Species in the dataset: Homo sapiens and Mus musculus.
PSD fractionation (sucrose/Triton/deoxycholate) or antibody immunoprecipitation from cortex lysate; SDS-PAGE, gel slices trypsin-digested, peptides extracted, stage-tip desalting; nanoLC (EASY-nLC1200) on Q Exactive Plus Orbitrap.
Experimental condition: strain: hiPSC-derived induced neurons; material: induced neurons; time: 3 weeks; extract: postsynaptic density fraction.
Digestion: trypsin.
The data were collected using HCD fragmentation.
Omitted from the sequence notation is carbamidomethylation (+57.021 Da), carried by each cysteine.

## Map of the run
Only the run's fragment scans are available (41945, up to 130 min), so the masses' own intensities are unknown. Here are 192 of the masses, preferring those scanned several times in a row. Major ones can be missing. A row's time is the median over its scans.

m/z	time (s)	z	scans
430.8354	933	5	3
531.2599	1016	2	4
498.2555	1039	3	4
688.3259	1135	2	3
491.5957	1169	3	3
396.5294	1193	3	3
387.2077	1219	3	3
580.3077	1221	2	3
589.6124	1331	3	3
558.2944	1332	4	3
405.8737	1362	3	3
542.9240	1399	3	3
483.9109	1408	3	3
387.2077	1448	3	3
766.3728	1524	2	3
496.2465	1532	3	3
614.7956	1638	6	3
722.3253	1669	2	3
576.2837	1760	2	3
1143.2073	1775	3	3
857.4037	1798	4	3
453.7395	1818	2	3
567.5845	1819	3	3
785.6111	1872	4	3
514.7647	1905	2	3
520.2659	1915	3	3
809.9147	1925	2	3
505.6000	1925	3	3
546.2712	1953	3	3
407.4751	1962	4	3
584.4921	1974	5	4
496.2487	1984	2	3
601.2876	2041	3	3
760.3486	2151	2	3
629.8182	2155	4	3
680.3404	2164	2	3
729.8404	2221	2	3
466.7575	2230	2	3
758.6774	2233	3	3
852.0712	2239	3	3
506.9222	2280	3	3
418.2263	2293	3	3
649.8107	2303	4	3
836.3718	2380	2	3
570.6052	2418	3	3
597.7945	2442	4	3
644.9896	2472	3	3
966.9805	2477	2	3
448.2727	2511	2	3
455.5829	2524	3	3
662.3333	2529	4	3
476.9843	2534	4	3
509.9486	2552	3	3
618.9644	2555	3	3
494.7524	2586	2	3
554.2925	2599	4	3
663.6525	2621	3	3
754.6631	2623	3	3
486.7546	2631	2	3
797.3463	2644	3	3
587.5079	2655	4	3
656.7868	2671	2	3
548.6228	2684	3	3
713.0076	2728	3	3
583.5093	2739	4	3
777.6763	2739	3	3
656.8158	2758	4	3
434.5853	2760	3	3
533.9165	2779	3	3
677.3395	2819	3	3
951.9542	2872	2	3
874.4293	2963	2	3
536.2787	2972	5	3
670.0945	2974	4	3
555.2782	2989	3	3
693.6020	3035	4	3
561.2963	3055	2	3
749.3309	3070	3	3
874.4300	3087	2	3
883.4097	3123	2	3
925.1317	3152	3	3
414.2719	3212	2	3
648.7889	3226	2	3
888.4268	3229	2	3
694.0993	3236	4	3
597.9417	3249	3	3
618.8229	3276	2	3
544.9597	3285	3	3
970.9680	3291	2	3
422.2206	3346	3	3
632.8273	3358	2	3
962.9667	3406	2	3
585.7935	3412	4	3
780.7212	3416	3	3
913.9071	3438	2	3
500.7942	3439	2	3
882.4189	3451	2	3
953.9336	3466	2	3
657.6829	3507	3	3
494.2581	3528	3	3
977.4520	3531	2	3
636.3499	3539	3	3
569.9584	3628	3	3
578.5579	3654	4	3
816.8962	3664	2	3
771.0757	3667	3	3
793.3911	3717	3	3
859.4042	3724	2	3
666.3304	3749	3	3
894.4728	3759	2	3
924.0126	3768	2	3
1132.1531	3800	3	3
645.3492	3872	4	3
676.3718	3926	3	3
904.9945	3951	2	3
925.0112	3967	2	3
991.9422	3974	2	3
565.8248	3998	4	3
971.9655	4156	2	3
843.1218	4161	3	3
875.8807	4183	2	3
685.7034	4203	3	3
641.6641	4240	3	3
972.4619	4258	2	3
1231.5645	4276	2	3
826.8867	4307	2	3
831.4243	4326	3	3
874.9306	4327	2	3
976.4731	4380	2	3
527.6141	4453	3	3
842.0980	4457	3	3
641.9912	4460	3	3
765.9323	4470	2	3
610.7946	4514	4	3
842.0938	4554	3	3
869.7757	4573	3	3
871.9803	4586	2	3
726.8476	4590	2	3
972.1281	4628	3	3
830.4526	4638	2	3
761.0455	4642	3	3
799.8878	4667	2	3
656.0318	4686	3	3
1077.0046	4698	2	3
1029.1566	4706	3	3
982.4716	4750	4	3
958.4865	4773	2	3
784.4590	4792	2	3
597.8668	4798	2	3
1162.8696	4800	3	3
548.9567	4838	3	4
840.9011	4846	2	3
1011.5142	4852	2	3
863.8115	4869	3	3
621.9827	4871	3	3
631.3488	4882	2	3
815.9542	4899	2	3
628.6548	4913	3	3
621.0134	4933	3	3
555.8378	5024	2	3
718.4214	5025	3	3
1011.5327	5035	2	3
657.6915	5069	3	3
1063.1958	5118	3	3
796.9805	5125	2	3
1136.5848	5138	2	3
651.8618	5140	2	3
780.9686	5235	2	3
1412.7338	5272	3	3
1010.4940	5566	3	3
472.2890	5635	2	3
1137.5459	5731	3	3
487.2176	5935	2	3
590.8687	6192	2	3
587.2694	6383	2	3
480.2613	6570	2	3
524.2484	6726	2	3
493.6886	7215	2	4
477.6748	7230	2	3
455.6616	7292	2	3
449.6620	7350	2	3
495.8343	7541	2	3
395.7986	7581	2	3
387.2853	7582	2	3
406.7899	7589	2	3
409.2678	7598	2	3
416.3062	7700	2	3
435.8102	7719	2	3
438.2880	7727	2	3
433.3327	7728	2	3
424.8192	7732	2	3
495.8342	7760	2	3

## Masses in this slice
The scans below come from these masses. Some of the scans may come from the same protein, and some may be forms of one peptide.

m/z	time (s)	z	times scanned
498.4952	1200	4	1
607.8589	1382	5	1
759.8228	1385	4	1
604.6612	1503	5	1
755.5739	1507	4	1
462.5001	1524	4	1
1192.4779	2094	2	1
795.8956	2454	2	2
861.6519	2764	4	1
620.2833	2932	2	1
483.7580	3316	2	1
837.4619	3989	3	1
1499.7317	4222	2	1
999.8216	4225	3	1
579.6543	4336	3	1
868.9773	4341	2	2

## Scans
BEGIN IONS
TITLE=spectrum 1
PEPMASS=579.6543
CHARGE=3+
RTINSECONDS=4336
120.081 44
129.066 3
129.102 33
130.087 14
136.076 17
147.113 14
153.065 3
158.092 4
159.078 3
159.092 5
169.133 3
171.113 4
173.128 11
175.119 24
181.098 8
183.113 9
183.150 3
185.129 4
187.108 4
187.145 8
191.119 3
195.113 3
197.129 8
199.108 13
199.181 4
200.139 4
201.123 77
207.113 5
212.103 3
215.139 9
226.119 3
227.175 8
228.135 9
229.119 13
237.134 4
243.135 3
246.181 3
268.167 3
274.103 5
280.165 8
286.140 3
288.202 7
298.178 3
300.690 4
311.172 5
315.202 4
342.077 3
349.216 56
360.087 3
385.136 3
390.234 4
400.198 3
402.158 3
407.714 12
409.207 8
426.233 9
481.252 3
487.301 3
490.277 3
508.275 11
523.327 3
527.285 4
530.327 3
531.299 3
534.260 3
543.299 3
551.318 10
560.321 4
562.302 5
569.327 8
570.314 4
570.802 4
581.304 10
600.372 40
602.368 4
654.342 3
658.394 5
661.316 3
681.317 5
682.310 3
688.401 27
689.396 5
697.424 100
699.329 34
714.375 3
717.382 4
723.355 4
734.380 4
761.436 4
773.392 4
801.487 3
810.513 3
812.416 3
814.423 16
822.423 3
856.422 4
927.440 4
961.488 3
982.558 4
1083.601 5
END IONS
Candidate: DLPTVQTGDIPPLSGVK (prob. 99%)
Fragment matches: y7 = 697.424 | a2 = 201.123 | y7^2 = 349.216 | y6 = 600.372 | y1-H2O = 129.102 | y1-NH3 = 130.087 | y1 = 147.113 | internal PT = 199.108 | b2 = 229.119 | b5-H2O = 508.275 | internal PPLSGV = 551.318 | internal PTVQ = 426.233 | internal VQ = 228.135 | internal PT-H2O = 181.098 | b4-H2O = 409.207 | internal TGD = 274.103 | y11 = 1083.601 | y4 = 390.234 | internal PTVQT = 527.285 | internal PT-CO = 171.113 | y6^2 = 300.690 | y10 = 982.558 | internal VQ-CO = 200.139 | y4-NH3^2 = 187.108 | b9 = 927.440 | b8 = 812.416 | internal GDI = 286.140 | y2 = 246.181 | a3 = 298.178 | internal TG = 159.078 | y8 = 810.513 | b6 = 654.342 | internal PP = 195.113

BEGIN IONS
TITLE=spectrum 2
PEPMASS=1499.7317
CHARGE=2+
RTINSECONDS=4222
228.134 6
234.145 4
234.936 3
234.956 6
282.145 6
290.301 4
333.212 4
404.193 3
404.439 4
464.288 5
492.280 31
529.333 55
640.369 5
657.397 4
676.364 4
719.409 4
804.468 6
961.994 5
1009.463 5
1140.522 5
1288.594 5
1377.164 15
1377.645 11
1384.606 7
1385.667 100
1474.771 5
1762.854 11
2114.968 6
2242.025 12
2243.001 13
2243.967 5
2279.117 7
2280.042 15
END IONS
Candidate: VQPPSPLPSSMDSN[+0.9840]SSPEEVQFQPVVSK (prob. 60%); or VQPPSPLPSSMDSNSSPEEVQ[+0.9840]FQPVVSK (prob. 25%); or something unlisted (prob. 15%)
The fragments leave the site open.
Fragment matches (first sequence): y5 = 529.333 | internal PPSPL = 492.280 | y26-H2O^2 = 1377.164 | y21 = 2280.042 | y26-NH3^2 = 1377.645 | y16 = 1762.854 | y7 = 804.468 | internal PPS = 282.145 | b2 = 228.134 | y21^2 = 1140.522 | y6-NH3 = 640.369 | y6 = 657.397 | y2 = 234.145 | b7 = 719.409 | y3 = 333.212 | internal QFQ = 404.193

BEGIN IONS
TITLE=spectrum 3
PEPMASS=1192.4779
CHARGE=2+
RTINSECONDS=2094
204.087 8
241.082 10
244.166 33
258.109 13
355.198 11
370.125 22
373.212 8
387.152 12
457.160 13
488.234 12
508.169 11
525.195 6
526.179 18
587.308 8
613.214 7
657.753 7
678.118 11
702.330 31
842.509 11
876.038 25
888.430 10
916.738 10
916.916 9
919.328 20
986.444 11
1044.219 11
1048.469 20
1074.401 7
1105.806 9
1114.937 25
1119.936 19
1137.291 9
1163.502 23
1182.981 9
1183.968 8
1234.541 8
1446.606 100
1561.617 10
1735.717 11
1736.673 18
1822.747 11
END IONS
Candidate: QEESSSSSDPDADCSVDVDEPK at M+1 (prob. 99%)
Fragment matches: y13 = 1446.606 | y2 = 244.166 | y6 = 702.330 | y10 = 1163.502 | b3-NH3 = 370.125 | y9 = 1048.469 | b9-H2O = 919.328 | b2 = 258.109 | b4-NH3 = 457.160 | y4 = 488.234 | b3 = 387.152 | y16 = 1735.717 | y17 = 1822.747 | y3-H2O = 355.198 | y14 = 1561.617 | b2-NH3 = 241.082 | y8 = 888.430 | precursor-H2O^2 = 1182.981 | y11 = 1234.541 | y5 = 587.308 | y3 = 373.212

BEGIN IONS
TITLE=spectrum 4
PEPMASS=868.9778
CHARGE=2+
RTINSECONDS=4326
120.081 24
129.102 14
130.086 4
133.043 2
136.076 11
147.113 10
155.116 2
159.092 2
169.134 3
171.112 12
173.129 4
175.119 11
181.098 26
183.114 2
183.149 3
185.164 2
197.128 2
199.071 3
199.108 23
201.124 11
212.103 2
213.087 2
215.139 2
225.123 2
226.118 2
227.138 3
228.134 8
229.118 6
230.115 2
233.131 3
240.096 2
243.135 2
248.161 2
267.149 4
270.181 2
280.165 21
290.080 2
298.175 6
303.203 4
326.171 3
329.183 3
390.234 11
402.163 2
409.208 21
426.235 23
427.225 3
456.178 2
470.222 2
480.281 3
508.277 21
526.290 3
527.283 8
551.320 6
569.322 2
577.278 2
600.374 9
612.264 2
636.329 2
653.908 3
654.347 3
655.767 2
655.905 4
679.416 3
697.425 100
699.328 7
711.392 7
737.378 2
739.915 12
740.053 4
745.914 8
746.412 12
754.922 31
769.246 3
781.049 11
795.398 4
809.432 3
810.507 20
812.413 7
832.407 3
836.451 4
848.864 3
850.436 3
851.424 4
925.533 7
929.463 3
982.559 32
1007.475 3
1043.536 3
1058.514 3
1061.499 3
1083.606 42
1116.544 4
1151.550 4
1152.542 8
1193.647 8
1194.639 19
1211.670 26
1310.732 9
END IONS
Same neutral mass as scan 1, at another charge and at about the same time. The peaks in common include scan 1's b8, y1, y4, y6, y7, y8, y10 and y11.
Candidate: DLPTVQTGDIPPLSGVK (prob. 99%)
Fragment matches: y7 = 697.425 | y11 = 1083.606 | y10 = 982.559 | y15^2 = 754.922 | y12 = 1211.670 | internal PT-H2O = 181.098 | internal PTVQ = 426.235 | internal PT = 199.108 | b5-H2O = 508.277 | b4-H2O = 409.208 | y8 = 810.507 | y12-NH3 = 1194.639 | y1-H2O = 129.102 | internal PT-CO = 171.112 | y15-NH3^2 = 746.412 | a2 = 201.124 | y4 = 390.234 | y1 = 147.113 | y6 = 600.374 | y13 = 1310.732 | internal PTVQT = 527.283 | y15-H2O^2 = 745.914 | internal VQ = 228.134 | y12-H2O = 1193.647 | y9 = 925.533 | b8 = 812.413 | b2 = 229.118 | internal PPLSGV = 551.320 | a3 = 298.175 | y3 = 303.203 | y1-NH3 = 130.086 | b8-NH3 = 795.398 | b4 = 427.225 | b5 = 526.290 | b6 = 654.347 | internal TVQ = 329.183 | b3 = 326.171 | y7-H2O = 679.416 | b7-H2O = 737.378 | internal QT = 230.115 | internal QT-H2O = 212.103 | internal QTGD = 402.163 | b6-H2O = 636.329

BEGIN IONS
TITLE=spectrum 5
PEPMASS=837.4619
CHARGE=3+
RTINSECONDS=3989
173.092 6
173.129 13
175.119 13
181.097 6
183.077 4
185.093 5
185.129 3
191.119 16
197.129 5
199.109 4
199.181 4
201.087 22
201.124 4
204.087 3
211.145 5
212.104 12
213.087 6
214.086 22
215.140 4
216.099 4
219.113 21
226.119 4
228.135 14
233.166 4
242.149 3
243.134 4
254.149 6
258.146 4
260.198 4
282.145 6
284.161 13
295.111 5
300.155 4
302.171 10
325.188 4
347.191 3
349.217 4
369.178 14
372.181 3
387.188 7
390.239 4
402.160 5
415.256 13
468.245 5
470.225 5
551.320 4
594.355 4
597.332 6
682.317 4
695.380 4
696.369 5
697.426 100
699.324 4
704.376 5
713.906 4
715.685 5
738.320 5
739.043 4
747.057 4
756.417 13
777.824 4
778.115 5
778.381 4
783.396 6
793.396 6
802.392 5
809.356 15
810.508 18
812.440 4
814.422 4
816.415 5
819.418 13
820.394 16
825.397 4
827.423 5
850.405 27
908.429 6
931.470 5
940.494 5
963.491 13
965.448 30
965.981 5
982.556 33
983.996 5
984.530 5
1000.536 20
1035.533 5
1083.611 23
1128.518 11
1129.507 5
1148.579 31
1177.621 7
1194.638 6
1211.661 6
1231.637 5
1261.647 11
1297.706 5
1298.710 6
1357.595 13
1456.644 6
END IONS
Candidate: EAVSVGTKDLPTVQTGDIPPLSGVK at M+2 (prob. 90%)
Fragment matches: y7 = 697.426 | y10 = 982.556 | y11 = 1083.611 | b2 = 201.087 | b10 = 1000.536 | y8 = 810.508 | b4-H2O = 369.178 | b4 = 387.188 | y12-NH3 = 1194.638 | a2 = 173.092 | y12-H2O^2 = 597.332 | b3-H2O = 282.145 | y12 = 1211.661 | b13 isotope = 1298.710 | b14-H2O^2 = 704.376 | b13 = 1297.706 | b5-H2O = 468.245 | internal QTGD = 402.160 | b2-H2O = 183.077 | y4 = 390.239 | b3 = 300.155 | internal AVS = 258.146 | internal PPLSGV = 551.320 | y7^2 = 349.217

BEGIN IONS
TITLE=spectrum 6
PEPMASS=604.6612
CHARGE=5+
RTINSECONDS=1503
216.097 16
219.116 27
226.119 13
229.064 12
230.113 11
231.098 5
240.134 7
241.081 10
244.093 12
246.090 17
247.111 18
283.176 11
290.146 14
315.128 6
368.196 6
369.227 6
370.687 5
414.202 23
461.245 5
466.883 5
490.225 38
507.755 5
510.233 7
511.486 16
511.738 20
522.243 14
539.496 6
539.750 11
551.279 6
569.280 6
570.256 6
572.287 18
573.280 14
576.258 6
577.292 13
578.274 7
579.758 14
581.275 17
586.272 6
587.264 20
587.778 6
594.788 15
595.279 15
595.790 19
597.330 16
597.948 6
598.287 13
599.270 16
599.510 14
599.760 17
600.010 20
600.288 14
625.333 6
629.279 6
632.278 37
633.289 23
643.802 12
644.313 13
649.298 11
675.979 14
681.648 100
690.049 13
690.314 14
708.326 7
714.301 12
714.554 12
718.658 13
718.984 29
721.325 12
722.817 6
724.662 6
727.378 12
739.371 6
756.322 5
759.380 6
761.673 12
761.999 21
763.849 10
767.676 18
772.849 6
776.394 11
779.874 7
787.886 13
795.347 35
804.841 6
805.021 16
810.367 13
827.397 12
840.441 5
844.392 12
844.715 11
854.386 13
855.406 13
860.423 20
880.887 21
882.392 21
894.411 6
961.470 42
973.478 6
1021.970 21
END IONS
Candidate: MNEDTQEEPGKSEEEKDSESHLAEDR (prob. 99%)
Fragment matches: y18^3 = 681.648 | y4 = 490.225 | y7^2 = 414.202 | y23^3 = 882.392 | y15^2 = 880.887 | y18^2 = 1021.970 | y20^3 = 767.676 | b2 = 246.090 | y10^2 = 579.758 | y2 = 290.146 | y9^2 = 522.243 | y21^3 = 810.367 | y11^2 = 643.802 | b2-NH3 = 229.064 | y7 = 827.397 | y17^3 = 649.298 | internal PGK = 283.176 | y13-H2O^2 = 763.849 | y12^2 = 708.326 | y13^2 = 772.849 | y19^3 = 724.662 | y6^2 = 370.687

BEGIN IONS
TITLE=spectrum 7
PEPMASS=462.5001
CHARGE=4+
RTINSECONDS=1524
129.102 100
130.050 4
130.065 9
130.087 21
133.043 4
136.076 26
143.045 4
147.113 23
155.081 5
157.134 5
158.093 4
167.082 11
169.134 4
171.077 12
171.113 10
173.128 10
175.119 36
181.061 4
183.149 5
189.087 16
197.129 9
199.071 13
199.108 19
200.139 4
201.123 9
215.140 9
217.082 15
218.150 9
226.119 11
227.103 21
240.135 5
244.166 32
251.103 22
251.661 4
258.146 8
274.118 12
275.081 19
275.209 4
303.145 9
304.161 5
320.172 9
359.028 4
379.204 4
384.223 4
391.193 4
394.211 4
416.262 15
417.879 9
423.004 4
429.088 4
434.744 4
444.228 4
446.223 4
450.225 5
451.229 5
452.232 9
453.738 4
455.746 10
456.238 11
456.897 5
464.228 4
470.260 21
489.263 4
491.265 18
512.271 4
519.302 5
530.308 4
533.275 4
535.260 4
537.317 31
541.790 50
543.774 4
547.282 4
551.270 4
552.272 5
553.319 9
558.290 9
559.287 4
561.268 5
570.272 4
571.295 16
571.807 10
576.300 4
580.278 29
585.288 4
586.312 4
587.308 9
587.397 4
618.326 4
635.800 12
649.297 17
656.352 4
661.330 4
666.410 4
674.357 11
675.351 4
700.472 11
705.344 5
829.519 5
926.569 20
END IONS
Candidate: KVSSSSESEPELAQLKK (prob. 90%)
Fragment matches: y1-H2O = 129.102 | y1 = 147.113 | y1-NH3 = 130.087 | y8 = 926.569 | y6 = 700.472 | b6-H2O = 558.290 | y7 = 829.519 | y9-H2O^2 = 519.302 | b7 = 705.344 | b5 = 489.263 | y2 = 275.209 | y5 = 587.397 | b6 = 576.300 | b4-H2O = 384.223

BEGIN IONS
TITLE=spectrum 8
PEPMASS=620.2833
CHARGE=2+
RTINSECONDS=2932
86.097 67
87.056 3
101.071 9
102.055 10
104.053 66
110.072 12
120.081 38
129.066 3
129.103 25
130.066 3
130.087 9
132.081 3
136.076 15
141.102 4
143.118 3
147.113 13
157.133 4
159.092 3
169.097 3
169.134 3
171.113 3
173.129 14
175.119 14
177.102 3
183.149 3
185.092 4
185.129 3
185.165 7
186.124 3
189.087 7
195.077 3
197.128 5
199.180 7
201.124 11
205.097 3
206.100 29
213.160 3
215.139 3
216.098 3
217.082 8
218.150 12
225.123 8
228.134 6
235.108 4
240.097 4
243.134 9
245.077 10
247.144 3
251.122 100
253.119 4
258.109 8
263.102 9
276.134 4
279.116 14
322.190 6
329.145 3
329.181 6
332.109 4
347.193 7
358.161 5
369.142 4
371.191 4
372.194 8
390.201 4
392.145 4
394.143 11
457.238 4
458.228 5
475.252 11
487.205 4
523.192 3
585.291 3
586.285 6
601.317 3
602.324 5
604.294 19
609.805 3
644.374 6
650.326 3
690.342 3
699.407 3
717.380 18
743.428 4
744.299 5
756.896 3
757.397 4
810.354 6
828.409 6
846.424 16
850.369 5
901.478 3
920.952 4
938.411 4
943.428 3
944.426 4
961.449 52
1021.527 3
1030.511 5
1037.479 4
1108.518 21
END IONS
Candidate: MFDELEQEAK (prob. 99%)
Fragment matches: a2 = 251.122 | imm. L/I = 86.097 | imm. M = 104.053 | y8 = 961.449 | imm. F = 120.081 | y1-H2O = 129.103 | y9 = 1108.518 | y5 = 604.294 | y6 = 717.380 | y7 = 846.424 | b2 = 279.116 | y1 = 147.113 | y2 = 218.150 | y2-NH3 = 201.124 | b3 = 394.143 | y4 = 475.252 | internal DE = 245.077 | imm. E = 102.055 | internal EL = 243.134 | imm. Q = 101.071 | internal FD = 263.102 | y1-NH3 = 130.087 | internal EL-H2O = 225.123 | internal DE-CO = 217.082 | internal EQ = 258.109 | y3 = 347.193 | y5-H2O = 586.285 | y7-H2O = 828.409 | y3-H2O = 329.181 | y4-NH3 = 458.228 | internal DEL = 358.161 | internal DELE = 487.205 | y4-H2O = 457.238 | y8-NH3 = 944.426 | internal FDE = 392.145 | internal FD-CO = 235.108 | internal LEQ = 371.191 | internal EQ-H2O = 240.097 | internal EL-CO = 215.139 | internal QEA = 329.145

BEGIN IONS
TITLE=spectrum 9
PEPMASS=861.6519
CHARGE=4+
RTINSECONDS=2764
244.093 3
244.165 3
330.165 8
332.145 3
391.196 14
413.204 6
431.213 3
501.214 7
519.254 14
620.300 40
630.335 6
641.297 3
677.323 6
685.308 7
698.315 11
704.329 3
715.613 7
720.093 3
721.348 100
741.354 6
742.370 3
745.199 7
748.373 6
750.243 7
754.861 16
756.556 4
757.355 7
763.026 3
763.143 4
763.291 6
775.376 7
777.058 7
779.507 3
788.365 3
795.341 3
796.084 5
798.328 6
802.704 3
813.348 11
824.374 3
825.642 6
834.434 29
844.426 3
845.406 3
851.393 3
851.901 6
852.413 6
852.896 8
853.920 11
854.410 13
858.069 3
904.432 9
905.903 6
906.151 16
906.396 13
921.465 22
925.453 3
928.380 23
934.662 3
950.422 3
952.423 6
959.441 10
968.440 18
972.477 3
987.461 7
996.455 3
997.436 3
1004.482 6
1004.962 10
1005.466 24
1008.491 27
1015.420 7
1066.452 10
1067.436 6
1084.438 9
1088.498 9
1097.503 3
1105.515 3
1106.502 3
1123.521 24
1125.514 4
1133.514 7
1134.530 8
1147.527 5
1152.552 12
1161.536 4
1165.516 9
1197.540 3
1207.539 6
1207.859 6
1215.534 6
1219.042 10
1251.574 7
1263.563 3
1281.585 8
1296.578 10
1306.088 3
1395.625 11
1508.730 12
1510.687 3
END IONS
Candidate: TEVTKTDETFENLPKDCPSQDSSITTQTDR (prob. 99%)
Fragment matches: y6 = 721.348 | y5 = 620.300 | y7 = 834.434 | y9 = 1008.491 | y10 = 1123.521 | b9 = 1005.466 | y8 = 921.465 | y17^2 = 968.440 | b13^2 = 754.861 | y4 = 519.254 | y3 = 391.196 | b10 = 1152.552 | b13 = 1508.730 | b12^2 = 698.315 | b12 = 1395.625 | b23-H2O^2 = 1296.578 | y17-H2O^2 = 959.441 | b17^2 = 1004.962 | b19-NH3^2 = 1088.498 | b8 = 904.432 | b3 = 330.165 | b10-H2O = 1134.530 | b11 = 1281.585 | b9-H2O = 987.461 | b7 = 775.376 | y11 = 1251.574 | internal PKDC = 501.214 | b4-H2O = 413.204 | b11^2 = 641.297 | internal EN = 244.093 | b11-H2O = 1263.563 | b4 = 431.213 | b17-NH3^2 = 996.455 | y10-NH3 = 1106.502 | y10-H2O = 1105.515 | y6-NH3 = 704.329

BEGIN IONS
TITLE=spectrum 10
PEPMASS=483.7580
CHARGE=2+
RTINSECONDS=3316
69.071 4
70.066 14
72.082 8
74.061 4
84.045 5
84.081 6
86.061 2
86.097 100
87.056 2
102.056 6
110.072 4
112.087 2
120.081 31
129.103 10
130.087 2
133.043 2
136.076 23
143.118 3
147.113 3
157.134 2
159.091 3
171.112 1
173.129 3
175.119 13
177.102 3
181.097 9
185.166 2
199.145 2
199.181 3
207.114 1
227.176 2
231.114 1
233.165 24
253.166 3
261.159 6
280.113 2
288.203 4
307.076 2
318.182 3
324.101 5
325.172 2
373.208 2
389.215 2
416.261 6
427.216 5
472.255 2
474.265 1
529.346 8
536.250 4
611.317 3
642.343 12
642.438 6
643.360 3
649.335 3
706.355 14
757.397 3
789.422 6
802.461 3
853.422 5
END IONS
Candidate: IFGLM[+15.9949]VDR (prob. 99%)
Fragment matches: imm. L/I = 86.097 | imm. F = 120.081 | a2 = 233.165 | y6 = 706.355 | y1 = 175.119 | imm. V = 72.082 | b2 = 261.159 | y7-CH4SO = 789.422 | y7 = 853.422 | y7^2 = 427.216 | y4 = 536.250 | b3 = 318.182 | y5 = 649.335 | internal GL-CO = 143.118 | y3 = 389.215 | y4-CH4SO = 472.255 | y5^2 = 325.172 | imm. R-NH3 = 112.087 | internal GL = 171.112

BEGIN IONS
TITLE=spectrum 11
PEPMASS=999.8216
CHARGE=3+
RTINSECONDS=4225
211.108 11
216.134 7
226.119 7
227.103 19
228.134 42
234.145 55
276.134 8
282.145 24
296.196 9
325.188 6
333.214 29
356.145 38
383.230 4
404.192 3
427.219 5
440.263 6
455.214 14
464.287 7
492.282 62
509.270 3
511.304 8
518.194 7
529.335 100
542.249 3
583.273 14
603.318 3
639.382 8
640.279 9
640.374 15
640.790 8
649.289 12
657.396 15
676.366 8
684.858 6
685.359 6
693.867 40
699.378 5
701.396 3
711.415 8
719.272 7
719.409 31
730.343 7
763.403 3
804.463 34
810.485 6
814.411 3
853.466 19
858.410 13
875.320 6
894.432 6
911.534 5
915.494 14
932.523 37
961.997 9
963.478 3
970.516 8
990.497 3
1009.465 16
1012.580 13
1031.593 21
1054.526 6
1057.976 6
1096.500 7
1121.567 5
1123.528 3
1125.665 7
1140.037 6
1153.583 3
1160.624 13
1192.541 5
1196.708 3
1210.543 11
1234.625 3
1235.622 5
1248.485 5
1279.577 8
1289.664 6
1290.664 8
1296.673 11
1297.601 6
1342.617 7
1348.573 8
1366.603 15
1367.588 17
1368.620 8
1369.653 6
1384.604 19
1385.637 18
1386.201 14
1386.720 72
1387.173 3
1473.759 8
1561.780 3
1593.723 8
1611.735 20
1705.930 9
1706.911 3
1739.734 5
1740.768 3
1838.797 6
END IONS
Candidate: VQPPSPLPSSMDSNSSPEEVQFQPVVSK (prob. 99%)
Fragment matches: y5 = 529.335 | y12 = 1386.720 | internal PPSPL = 492.282 | y2 = 234.145 | b2 = 228.134 | y12^2 = 693.867 | internal PEE = 356.145 | y8 = 932.523 | y7 = 804.463 | b7 = 719.409 | y3 = 333.214 | internal PPS = 282.145 | y9 = 1031.593 | b16 = 1611.735 | internal PE = 227.103 | y6 = 657.396 | y8-NH3 = 915.494 | internal PEEVQ = 583.273 | internal PEEV = 455.214 | y10 = 1160.624 | b2-NH3 = 211.108 | internal PVV = 296.196 | y6-H2O = 639.382 | b16-H2O = 1593.723 | y13 = 1473.759 | internal QF = 276.134 | y11 isotope = 1290.664 | internal PEEVQF = 730.343 | internal PSSMD = 518.194 | y2-H2O = 216.134 | internal QP = 226.119 | y11 = 1289.664 | y12-NH3^2 = 685.359 | y21^2 = 1140.037 | b3 = 325.188 | y12-H2O^2 = 684.858 | b11 = 1121.567 | internal PVVS = 383.230 | internal QFQ = 404.192 | b7-H2O = 701.396 | b5 = 509.270

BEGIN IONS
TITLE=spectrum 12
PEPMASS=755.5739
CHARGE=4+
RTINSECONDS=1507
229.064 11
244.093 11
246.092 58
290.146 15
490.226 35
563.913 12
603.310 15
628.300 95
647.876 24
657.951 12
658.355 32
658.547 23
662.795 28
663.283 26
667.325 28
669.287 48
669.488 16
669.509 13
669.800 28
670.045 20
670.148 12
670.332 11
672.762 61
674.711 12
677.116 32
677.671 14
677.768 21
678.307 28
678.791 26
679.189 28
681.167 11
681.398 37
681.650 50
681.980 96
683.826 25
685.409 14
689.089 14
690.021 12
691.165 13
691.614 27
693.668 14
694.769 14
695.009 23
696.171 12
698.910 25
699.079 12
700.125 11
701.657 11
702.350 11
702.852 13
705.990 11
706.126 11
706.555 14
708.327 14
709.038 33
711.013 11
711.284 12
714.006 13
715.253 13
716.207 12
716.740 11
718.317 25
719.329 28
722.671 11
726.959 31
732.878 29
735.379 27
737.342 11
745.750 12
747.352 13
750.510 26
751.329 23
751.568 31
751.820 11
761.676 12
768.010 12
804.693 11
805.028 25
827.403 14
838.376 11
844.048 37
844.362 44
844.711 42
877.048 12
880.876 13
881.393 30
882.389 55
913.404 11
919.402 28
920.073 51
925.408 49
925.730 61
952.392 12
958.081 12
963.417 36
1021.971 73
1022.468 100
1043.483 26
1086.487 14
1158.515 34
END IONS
The same neutral mass as scan 6, in a different charge state and at about the same time. Recurring here: scan 6's y2, y4, y7, y12^2, y15^2, y18^2, y18^3 and y23^3.
Candidate: MNEDTQEEPGKSEEEKDSESHLAEDR (prob. 99%)
Fragment matches: y18^2 isotope = 1022.468 | y18^3 isotope = 681.980 | internal PGKSEE = 628.300 | y18^2 = 1021.971 | b2 = 246.092 | y23^3 = 882.389 | y18^3 = 681.650 | y24^3 = 925.408 | y22^3 = 844.048 | y25^3 = 963.417 | y4 = 490.226 | y10 = 1158.515 | y9 = 1043.483 | precursor-NH3^4 = 751.329 | y2 = 290.146 | y5 = 603.310 | y12^2 = 708.327 | y19^2 = 1086.487 | y7 = 827.403 | y15^2 = 880.876 | b2-NH3 = 229.064

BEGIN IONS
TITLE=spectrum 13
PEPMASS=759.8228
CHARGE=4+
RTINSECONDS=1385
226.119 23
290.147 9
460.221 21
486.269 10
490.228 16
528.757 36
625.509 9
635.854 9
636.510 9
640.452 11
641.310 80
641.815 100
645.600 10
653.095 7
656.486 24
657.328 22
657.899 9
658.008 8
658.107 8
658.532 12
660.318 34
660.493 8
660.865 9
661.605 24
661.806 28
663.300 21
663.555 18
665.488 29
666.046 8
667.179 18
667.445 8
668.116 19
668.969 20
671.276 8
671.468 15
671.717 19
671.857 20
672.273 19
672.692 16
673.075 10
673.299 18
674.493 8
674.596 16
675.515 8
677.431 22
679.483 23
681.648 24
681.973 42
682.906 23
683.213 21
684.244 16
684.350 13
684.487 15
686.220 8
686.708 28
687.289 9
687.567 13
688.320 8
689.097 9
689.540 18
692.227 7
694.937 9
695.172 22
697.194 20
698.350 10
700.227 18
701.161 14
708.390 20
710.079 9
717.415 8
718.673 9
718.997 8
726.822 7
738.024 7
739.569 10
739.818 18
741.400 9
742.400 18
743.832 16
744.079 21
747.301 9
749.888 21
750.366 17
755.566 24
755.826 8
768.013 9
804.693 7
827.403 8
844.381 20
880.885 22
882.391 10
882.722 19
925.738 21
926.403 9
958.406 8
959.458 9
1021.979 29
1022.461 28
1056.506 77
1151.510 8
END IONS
Candidate: no peptide assigned

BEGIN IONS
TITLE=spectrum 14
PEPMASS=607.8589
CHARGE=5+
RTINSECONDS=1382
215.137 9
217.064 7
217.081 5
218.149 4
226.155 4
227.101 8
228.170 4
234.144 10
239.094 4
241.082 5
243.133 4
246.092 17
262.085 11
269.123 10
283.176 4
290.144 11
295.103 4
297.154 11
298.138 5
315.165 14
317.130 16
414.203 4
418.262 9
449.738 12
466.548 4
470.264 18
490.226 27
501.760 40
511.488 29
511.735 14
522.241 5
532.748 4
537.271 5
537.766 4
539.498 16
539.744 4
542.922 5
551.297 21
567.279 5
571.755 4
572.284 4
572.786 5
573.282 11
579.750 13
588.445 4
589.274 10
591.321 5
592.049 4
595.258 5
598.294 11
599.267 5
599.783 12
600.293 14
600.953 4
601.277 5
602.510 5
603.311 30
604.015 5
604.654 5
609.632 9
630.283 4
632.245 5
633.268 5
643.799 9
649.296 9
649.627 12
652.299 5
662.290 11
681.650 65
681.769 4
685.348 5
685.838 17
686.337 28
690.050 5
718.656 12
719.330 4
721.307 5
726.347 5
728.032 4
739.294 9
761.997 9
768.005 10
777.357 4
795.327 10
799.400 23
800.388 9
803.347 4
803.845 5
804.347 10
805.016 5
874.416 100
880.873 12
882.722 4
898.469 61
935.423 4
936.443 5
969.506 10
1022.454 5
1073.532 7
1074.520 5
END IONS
Relative to scan 6, the neutral mass is about 15.99 Da heavier. Shared peaks include that scan's y4, y7^2, y9^2, y10^2, y11^2, y15^2, y17^3 and y18^3. Moved by the same mass: that scan's b2 to 262.085.
Candidate: M[+15.9949]NEDTQEEPGKSEEEKDSESHLAEDR (prob. 98%)
Fragment matches: y18^3 = 681.650 | y5 = 603.311 | y4 = 490.226 | y10^2 = 579.750 | y15^2 = 880.873 | y17^3 isotope = 649.627 | b2 = 262.085 | y2 = 290.144 | y11^2 = 643.799 | y17^3 = 649.296 | y9^2 = 522.241 | y7^2 = 414.203 | b12^2 = 681.769 | y16^3 = 630.283

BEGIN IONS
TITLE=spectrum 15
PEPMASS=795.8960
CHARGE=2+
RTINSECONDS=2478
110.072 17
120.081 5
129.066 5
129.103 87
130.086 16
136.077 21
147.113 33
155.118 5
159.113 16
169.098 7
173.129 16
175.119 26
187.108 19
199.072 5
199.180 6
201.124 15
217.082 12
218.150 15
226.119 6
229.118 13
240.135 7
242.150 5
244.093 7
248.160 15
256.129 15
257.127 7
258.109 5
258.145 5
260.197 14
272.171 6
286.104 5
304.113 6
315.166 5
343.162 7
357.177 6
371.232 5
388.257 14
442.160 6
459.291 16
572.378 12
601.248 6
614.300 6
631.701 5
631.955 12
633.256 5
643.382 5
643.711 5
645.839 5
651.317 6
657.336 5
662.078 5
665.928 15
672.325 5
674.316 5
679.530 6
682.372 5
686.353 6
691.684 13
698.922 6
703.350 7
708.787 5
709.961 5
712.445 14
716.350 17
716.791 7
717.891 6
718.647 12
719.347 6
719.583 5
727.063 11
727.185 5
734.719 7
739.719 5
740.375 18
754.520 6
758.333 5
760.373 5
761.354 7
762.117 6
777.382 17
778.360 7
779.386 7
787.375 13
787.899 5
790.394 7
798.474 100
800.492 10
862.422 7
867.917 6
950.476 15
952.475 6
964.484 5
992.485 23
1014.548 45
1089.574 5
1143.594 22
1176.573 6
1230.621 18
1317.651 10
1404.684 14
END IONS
Candidate: VSSSSESEPELAQLK (prob. 99%)
Fragment matches: y7 = 798.474 | y1-H2O = 129.103 | y9 = 1014.548 | y1 = 147.113 | y10 = 1143.594 | b2 = 187.108 | y11 = 1230.621 | a2 = 159.113 | y1-NH3 = 130.086 | y4 = 459.291 | b3-H2O = 256.129 | y13 = 1404.684 | y2 = 260.197 | y3 = 388.257 | precursor-NH3^2 = 787.375 | y5 = 572.378 | y12 = 1317.651 | b4-H2O = 343.162 | b2-H2O = 169.098 | internal SSE = 304.113 | internal SSE-H2O = 286.104 | y3-NH3 = 371.232

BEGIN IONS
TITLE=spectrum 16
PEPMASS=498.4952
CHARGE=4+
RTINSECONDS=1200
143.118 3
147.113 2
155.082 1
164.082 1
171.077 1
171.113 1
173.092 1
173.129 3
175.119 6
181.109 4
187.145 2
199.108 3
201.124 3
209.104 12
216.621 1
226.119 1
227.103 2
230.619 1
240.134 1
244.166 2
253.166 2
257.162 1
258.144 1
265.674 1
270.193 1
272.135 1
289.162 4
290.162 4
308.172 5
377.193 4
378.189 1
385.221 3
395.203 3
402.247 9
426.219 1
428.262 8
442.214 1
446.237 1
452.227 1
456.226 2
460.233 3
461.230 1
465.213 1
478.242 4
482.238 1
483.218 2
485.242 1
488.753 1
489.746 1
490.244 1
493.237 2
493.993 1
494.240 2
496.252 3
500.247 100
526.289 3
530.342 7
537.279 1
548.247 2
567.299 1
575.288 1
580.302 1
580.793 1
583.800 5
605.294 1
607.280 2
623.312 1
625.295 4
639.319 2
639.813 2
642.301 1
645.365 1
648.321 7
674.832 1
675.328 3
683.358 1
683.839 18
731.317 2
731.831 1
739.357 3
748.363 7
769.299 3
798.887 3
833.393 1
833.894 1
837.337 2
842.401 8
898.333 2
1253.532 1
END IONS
Candidate: HAVSTEAEDRSYDKLNR (prob. 99%)
Fragment matches: y11^2 = 683.839 | b2 = 209.104 | y3 = 402.247 | y14^2 = 842.401 | y10^2 = 648.321 | y12^2 = 748.363 | y4 = 530.342 | y1 = 175.119 | y9^2 = 583.800 | b3 = 308.172 | b5-H2O = 478.242 | b3-H2O = 290.162 | a2 = 181.109 | y2 = 289.162 | b6 = 625.295 | b4-H2O = 377.193 | y12-H2O^2 = 739.357 | y13^2 = 798.887 | y11-NH3^2 = 675.328 | internal AV-CO = 143.118 | y3-NH3 = 385.221 | y8^2 = 526.289 | b5 = 496.252 | b4 = 395.203 | y10-NH3^2 = 639.813 | b13^2 = 731.317 | precursor-NH3^4 = 494.240 | y10-H2O^2 = 639.319 | y11^3 = 456.226 | b6-H2O = 607.280 | y14-NH3^2 = 833.894 | y11-H2O^2 = 674.832 | y5 = 645.365 | internal AVS-H2O = 240.134 | precursor-H2O^4 = 493.993 | internal AV = 171.113 | internal AVS = 258.144 | y2-NH3 = 272.135 | y14-H2O^2 = 833.393 | y4-NH3^2 = 257.162 | y4^2 = 265.674 | y9-NH3^2 = 575.288

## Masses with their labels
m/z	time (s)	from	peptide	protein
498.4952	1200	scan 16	HAVSTEAEDRSYDKLNR	ANK2
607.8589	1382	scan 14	M[+15.9949]NEDTQEEPGKSEEEKDSESHLAEDR	ANK2
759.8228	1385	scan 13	no label	-
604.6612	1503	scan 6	MNEDTQEEPGKSEEEKDSESHLAEDR	ANK2
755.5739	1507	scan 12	MNEDTQEEPGKSEEEKDSESHLAEDR	ANK2
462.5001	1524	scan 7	KVSSSSESEPELAQLKK	ANK2
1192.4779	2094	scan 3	QEESSSSSDPDADCSVDVDEPK at M+1	ANK2
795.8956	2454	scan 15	VSSSSESEPELAQLK	ANK2
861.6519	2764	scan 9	TEVTKTDETFENLPKDCPSQDSSITTQTDR	ANK2
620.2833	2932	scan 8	MFDELEQEAK	ANK2
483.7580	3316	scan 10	IFGLM[+15.9949]VDR	ANK2
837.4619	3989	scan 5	EAVSVGTKDLPTVQTGDIPPLSGVK at M+2	ANK2
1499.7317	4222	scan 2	VQPPSPLPSSMDSN[+0.9840]SSPEEVQFQPVVSK (uncertain)	ANK2, if the peptide is right
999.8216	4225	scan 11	VQPPSPLPSSMDSNSSPEEVQFQPVVSK	ANK2
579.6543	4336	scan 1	DLPTVQTGDIPPLSGVK	ANK2
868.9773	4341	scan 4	DLPTVQTGDIPPLSGVK	ANK2

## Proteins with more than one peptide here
- Scans 1, 3, 4, 5, 6, 7, 8, 9, 10, 11, 12, 14, 15 and 16: 11 peptides of Ankyrin-2 (ANK2, Q01484). These scans cover residues 2597-2606, 2617-2638, 2659-2675, 2689-2716, 2722-2764, 2874-2903, 3066-3073 and 3216-3240 of its 3957 residues. Scan 2 may belong here too.